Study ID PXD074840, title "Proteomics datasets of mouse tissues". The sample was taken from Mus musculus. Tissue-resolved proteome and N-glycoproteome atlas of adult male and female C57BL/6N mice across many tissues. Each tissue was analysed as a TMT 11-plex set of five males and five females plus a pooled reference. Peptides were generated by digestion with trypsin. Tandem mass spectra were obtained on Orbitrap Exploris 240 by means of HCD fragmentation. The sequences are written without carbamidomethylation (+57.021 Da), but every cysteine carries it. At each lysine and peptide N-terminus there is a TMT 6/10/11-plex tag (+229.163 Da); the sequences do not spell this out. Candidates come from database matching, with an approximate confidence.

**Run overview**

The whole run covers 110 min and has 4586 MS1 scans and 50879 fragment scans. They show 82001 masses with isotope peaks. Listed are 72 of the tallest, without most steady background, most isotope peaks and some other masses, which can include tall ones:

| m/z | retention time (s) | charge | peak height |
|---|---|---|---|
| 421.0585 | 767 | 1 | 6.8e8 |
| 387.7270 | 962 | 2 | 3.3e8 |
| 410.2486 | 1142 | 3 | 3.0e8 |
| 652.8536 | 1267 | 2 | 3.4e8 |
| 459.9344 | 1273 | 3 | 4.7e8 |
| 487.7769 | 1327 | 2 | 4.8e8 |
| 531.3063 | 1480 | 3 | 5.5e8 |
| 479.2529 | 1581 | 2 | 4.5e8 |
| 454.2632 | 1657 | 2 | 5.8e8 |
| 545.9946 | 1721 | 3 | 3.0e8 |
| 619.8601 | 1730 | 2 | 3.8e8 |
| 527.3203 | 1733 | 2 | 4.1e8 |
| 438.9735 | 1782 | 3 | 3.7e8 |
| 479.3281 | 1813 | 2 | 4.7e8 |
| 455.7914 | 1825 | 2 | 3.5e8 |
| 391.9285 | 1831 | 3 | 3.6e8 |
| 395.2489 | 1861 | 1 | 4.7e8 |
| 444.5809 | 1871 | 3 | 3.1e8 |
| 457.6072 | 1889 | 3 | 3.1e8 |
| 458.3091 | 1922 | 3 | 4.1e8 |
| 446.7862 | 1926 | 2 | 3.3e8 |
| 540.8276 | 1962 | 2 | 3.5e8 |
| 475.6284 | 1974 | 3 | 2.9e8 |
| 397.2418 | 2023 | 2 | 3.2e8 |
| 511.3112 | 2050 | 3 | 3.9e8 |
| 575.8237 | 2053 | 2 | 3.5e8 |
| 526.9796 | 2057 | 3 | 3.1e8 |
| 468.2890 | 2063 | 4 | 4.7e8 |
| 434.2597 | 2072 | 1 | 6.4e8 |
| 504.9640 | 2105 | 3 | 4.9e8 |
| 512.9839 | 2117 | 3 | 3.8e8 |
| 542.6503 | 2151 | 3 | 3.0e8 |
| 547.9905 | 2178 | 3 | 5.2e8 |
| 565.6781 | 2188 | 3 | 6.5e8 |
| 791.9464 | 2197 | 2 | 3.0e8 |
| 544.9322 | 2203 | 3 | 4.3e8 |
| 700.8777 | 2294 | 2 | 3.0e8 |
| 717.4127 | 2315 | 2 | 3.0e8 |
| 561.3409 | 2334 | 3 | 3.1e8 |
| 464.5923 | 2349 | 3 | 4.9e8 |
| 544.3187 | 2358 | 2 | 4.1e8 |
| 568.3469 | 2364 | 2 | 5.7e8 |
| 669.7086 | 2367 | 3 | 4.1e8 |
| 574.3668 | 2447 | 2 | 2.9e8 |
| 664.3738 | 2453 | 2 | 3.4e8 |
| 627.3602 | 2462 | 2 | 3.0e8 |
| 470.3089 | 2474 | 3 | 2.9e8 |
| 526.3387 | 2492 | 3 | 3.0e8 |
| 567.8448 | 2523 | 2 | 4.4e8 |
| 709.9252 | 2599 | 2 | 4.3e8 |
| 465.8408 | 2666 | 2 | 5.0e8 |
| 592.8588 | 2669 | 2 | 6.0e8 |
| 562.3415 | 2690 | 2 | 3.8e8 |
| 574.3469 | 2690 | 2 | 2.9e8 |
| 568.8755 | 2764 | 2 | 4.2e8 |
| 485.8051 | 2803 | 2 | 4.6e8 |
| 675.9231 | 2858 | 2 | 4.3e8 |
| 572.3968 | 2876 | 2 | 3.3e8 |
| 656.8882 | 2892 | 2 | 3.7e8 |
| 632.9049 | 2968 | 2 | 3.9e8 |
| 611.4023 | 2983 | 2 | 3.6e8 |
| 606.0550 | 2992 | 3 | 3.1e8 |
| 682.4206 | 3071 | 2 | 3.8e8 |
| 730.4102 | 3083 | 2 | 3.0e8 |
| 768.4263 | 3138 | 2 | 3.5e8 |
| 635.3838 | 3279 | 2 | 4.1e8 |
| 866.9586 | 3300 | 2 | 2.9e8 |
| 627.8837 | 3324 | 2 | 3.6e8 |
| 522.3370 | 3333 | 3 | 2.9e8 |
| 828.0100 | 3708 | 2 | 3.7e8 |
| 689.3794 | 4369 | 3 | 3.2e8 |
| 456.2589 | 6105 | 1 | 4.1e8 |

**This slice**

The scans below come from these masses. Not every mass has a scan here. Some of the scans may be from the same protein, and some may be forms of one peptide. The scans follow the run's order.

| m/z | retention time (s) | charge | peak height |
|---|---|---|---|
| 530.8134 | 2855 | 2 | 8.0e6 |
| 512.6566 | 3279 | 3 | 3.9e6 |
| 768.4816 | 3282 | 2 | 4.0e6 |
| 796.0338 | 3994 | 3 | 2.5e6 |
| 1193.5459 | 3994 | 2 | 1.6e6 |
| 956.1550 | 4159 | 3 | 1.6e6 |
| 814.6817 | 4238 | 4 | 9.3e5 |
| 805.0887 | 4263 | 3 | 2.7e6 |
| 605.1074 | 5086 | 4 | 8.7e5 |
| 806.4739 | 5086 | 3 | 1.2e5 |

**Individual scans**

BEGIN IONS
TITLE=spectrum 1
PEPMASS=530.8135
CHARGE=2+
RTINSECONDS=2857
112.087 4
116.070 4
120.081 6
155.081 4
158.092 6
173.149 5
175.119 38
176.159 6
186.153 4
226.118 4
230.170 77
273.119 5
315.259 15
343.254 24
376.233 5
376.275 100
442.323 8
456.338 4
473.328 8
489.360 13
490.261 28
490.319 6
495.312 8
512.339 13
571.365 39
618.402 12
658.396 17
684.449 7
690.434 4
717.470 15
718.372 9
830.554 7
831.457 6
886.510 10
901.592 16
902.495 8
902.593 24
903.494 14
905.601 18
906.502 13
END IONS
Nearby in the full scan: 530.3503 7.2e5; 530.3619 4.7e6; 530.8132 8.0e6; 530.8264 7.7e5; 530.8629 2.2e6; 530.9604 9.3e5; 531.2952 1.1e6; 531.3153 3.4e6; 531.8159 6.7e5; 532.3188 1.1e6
Interpretation: ILDSLDR, 98%
Ions assigned: {"y_1": 175.119, "y_4": 490.261, "y_6": 718.372, "b_1": 343.254, "b_2": 456.338, "b_3": 571.365, "b_4": 658.396, "b_6": 886.510, "y_1-NH3": 158.092, "y_2-NH3": 273.119, "a_1": 315.259, "imm(R-NH3)": 112.087, "tag ion": 230.170}

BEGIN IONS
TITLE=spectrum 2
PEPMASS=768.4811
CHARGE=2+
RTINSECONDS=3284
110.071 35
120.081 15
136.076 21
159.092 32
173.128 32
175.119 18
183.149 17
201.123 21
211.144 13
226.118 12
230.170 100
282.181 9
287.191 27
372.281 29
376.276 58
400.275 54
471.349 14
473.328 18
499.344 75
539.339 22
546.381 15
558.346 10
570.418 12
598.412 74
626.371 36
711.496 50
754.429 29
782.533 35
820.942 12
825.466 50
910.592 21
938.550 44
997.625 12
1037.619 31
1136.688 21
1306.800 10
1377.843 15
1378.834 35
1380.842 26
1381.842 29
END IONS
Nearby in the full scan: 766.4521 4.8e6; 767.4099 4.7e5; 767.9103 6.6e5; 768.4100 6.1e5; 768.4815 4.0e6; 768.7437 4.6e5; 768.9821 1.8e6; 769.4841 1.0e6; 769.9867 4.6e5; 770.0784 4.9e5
Interpretation: GIVVLAQSYK, 99%
Ions assigned: {"y_1": 376.276, "y_2": 539.339, "y_3": 626.371, "y_4": 754.429, "y_5": 825.466, "y_6": 938.550, "y_7": 1037.619, "y_8": 1136.688, "b_1": 287.191, "b_2": 400.275, "b_3": 499.344, "b_4": 598.412, "b_5": 711.496, "b_6": 782.533, "b_7": 910.592, "b_8": 997.625, "a_2": 372.281, "a_3": 471.349, "a_4": 570.418, "imm(Y)": 136.076, "tag ion": 230.170}

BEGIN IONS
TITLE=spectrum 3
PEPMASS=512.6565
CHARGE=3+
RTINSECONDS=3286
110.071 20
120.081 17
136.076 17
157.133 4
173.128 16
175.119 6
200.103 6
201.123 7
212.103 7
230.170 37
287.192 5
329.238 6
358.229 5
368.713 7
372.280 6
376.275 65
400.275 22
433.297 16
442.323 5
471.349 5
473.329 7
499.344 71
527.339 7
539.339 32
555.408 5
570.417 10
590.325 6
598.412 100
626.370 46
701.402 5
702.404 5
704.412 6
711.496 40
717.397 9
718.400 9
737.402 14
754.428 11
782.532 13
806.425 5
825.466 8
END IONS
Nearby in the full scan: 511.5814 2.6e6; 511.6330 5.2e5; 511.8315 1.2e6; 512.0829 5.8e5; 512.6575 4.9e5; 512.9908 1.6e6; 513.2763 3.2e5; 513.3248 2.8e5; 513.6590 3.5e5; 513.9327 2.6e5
Same neutral mass as scan 2, in a different charge state and at about the same time. Recurring here: that scan's b_4, b_5, b_6, y_1, y_2, y_3, y_4 and y_5.
Interpretation: GIVVLAQSYK, 99%
Ions assigned: {"y_1": 376.275, "y_2": 539.339, "y_3": 626.370, "y_4": 754.428, "y_5": 825.466, "b_1": 287.192, "b_2": 400.275, "b_3": 499.344, "b_4": 598.412, "b_5": 711.496, "b_6": 782.532, "y_4-NH3": 737.402, "y_4-H2O++": 368.713, "a_2": 372.280, "a_3": 471.349, "a_4": 570.417, "AQ internal": 200.103, "imm(Y)": 136.076, "tag ion": 230.170}

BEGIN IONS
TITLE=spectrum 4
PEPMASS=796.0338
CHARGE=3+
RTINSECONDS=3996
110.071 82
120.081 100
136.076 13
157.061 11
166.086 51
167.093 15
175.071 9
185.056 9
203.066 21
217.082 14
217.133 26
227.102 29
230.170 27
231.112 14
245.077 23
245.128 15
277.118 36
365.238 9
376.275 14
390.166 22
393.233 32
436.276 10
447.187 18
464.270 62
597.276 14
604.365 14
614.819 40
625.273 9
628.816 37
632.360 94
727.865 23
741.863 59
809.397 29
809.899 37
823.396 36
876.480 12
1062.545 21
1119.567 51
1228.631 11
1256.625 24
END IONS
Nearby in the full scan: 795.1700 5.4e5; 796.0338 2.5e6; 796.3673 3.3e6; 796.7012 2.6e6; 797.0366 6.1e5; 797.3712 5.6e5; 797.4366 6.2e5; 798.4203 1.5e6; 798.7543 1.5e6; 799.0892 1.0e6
Interpretation: YAPAPFGEGHPEYPFSDEF, 99%
Ions assigned: {"y_1": 166.086, "b_1": 393.233, "b_2": 464.270, "b_4": 632.360, "b_6": 876.480, "b_8": 1062.545, "b_9": 1119.567, "b_10": 1256.625, "b_10++": 628.816, "b_12++": 741.863, "b_13++": 823.396, "y_2-H2O": 277.118, "a_1": 365.238, "a_2": 436.276, "a_4": 604.365, "a_10": 1228.631, "SD-CO internal": 175.071, "SD-H2O internal": 185.056, "SD internal": 203.066, "DE-CO internal": 217.082, "PF-CO internal": 217.133, "PE internal": 227.102, "DE internal": 245.077, "PF internal": 245.128, "PEY internal": 390.166, "PFSD internal": 447.187, "PFGEGH internal": 625.273, "imm(H)": 110.071, "imm(F)": 120.081, "imm(Y)": 136.076, "tag ion": 230.170}

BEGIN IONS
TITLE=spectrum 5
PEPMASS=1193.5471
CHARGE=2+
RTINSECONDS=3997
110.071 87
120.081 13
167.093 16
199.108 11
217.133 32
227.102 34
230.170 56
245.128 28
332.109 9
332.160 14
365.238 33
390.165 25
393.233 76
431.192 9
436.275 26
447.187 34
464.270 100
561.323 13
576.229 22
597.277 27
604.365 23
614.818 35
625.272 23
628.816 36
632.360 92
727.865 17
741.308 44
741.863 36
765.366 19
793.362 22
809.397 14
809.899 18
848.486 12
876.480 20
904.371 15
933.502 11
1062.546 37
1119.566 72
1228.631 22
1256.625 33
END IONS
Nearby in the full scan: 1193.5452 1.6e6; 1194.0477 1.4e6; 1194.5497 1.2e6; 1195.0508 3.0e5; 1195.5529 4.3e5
The same neutral mass as scan 4, in a different charge state and at about the same time. The peaks in common include that scan's b_2, b_4, b_6, b_8, b_9, b_10, b_10++ and b_12++.
Interpretation: YAPAPFGEGHPEYPFSDEF, 99%
Ions assigned: {"y_6": 741.308, "y_7": 904.371, "b_1": 393.233, "b_2": 464.270, "b_3": 561.323, "b_4": 632.360, "b_6": 876.480, "b_7": 933.502, "b_8": 1062.546, "b_9": 1119.566, "b_10": 1256.625, "b_10++": 628.816, "b_12++": 741.863, "a_1": 365.238, "a_2": 436.275, "a_4": 604.365, "a_6": 848.486, "a_10": 1228.631, "PE-CO internal": 199.108, "PF-CO internal": 217.133, "PE internal": 227.102, "PF internal": 245.128, "SDE internal": 332.109, "PFS internal": 332.160, "PEY internal": 390.165, "PFGE internal": 431.192, "PFSD internal": 447.187, "PFSDE internal": 576.229, "PFGEGH internal": 625.272, "imm(H)": 110.071, "imm(F)": 120.081, "tag ion": 230.170}

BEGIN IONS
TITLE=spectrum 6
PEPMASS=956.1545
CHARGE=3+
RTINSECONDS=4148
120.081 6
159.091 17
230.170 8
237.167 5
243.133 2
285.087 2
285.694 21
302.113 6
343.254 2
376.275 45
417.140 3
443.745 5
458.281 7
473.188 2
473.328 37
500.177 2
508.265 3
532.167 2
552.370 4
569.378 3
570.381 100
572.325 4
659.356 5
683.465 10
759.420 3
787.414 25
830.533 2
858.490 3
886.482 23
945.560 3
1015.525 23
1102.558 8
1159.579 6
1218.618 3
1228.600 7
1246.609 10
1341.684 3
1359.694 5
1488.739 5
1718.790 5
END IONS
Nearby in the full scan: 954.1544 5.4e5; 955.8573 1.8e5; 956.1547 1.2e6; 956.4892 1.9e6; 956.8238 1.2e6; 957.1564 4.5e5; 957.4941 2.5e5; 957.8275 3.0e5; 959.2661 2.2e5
Interpretation: VCKDCYQIISGFTDSEEK, 60%
Ions assigned: {"y_1": 376.275, "y_9": 1228.600, "y_10": 1341.684, "imm(F)": 120.081, "tag ion": 230.170}

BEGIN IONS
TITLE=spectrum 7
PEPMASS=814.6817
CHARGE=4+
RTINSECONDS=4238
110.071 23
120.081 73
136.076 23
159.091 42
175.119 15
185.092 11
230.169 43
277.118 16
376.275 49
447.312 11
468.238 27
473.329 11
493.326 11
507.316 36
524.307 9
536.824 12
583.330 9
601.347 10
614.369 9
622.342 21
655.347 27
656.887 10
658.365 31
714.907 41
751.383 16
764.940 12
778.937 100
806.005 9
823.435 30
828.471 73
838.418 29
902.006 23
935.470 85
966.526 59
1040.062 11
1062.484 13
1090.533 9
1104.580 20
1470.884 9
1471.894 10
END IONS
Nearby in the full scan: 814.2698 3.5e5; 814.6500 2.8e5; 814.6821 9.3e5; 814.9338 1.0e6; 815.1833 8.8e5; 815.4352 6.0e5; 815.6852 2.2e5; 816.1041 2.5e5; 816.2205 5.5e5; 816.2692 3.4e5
Interpretation: ENEIKENIQVFEFELPSEDMK, 99%
Ions assigned: {"y_1": 376.275, "y_2": 507.316, "y_3": 622.342, "y_4": 751.383, "y_5": 838.418, "y_6": 935.470, "y_6++": 468.238, "b_5++": 536.824, "b_6++": 601.347, "b_7++": 658.365, "b_8++": 714.907, "b_9++": 778.937, "b_10++": 828.471, "b_11++": 902.006, "b_12++": 966.526, "b_13++": 1040.062, "b_14++": 1104.580, "PS internal": 185.092, "FE internal": 277.118, "imm(F)": 120.081, "tag ion": 230.169}

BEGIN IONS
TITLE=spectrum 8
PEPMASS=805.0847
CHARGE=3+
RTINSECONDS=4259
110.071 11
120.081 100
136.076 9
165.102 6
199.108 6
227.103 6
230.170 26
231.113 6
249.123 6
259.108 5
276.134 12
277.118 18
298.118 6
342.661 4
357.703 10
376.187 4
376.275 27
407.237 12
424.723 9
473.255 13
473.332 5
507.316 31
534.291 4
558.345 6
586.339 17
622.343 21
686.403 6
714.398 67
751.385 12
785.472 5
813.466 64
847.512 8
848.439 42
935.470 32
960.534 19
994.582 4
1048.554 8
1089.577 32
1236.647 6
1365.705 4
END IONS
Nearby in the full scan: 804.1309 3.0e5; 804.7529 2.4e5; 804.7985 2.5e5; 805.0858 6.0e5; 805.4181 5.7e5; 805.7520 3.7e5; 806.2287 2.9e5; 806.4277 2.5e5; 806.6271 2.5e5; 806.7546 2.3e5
Relative to scan 7, the neutral mass is about 842.47 Da lighter. Shared peaks include scan 7's y_1, y_2, y_3, y_4 and y_6.
Interpretation: ENIQVFEFELPSEDMK, 50%; alternatively ENLQVFEFQLSPEDMK as its M+1 isotope, 25%; alternatively ENIQVFEFELSPEDMK, 20%
Ions assigned for the first candidate: {"y_1": 376.275, "y_2": 507.316, "y_3": 622.343, "y_4": 751.385, "y_6": 935.470, "y_7": 1048.554, "b_2": 473.255, "b_3": 586.339, "b_4": 714.398, "b_5": 813.466, "b_6": 960.534, "b_7": 1089.577, "b_8": 1236.647, "a_3": 558.345, "a_4": 686.403, "a_5": 785.472, "FE-CO internal": 249.123, "FE-H2O internal": 259.108, "FE internal": 277.118, "VFE internal": 376.187, "imm(F)": 120.081, "tag ion": 230.170}

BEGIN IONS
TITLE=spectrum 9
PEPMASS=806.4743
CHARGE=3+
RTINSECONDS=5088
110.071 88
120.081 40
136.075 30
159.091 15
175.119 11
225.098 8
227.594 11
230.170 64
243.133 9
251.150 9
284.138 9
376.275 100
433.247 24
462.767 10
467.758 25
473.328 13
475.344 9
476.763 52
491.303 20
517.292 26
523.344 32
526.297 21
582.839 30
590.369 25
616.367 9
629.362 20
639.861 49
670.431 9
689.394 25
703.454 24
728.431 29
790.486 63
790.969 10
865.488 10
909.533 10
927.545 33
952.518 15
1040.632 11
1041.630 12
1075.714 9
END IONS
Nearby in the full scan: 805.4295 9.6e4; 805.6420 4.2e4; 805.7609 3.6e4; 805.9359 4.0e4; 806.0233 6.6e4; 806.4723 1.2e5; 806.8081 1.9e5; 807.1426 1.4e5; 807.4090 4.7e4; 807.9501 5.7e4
Interpretation: VWNVHSVLNVLHSLVDK, 99%
Ions assigned: {"y_1": 376.275, "y_2": 491.303, "y_3": 590.369, "y_4": 703.454, "y_5": 790.486, "y_6": 927.545, "y_7": 1040.632, "b_3": 629.362, "b_4": 728.431, "b_5": 865.488, "b_5++": 433.247, "b_6": 952.518, "b_6++": 476.763, "b_7++": 526.297, "b_8++": 582.839, "b_9++": 639.861, "b_10++": 689.394, "y_6-H2O": 909.533, "b_6-H2O++": 467.758, "b_7-H2O++": 517.292, "HS internal": 225.098, "LH internal": 251.150, "imm(H)": 110.071, "imm(W)": 159.091, "tag ion": 230.170, "y_7 isotope": 1041.630}

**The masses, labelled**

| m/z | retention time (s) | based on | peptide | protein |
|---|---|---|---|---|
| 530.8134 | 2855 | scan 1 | ILDSLDR | Akr1c19 |
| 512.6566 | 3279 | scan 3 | GIVVLAQSYK | Akr1c19 |
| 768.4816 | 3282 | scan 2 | GIVVLAQSYK | Akr1c19 |
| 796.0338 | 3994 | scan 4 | YAPAPFGEGHPEYPFSDEF | Akr1c19 |
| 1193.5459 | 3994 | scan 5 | YAPAPFGEGHPEYPFSDEF | Akr1c19 |
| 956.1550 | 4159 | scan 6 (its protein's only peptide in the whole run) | VCKDCYQIISGFTDSEEK (uncertain) | Fgd4, if the peptide is right (rests on one peptide) |
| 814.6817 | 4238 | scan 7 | ENEIKENIQVFEFELPSEDMK | Akr1c19 |
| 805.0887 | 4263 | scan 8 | ENIQVFEFELPSEDMK (uncertain) | Akr1c19, if the peptide is right |
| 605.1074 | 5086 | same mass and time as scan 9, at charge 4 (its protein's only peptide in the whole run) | VWNVHSVLNVLHSLVDK | Eif3l (rests on one peptide) |
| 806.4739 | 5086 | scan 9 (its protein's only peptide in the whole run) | VWNVHSVLNVLHSLVDK | Eif3l (rests on one peptide) |

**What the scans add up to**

- Scans 1, 2, 3, 4, 5 and 7: 4 peptides of Aldo-keto reductase family 1, member C19 (Akr1c19, G3X9Y6). These scans cover residues 264-301 and 305-323 of its 323 residues. Scan 8 may belong here too.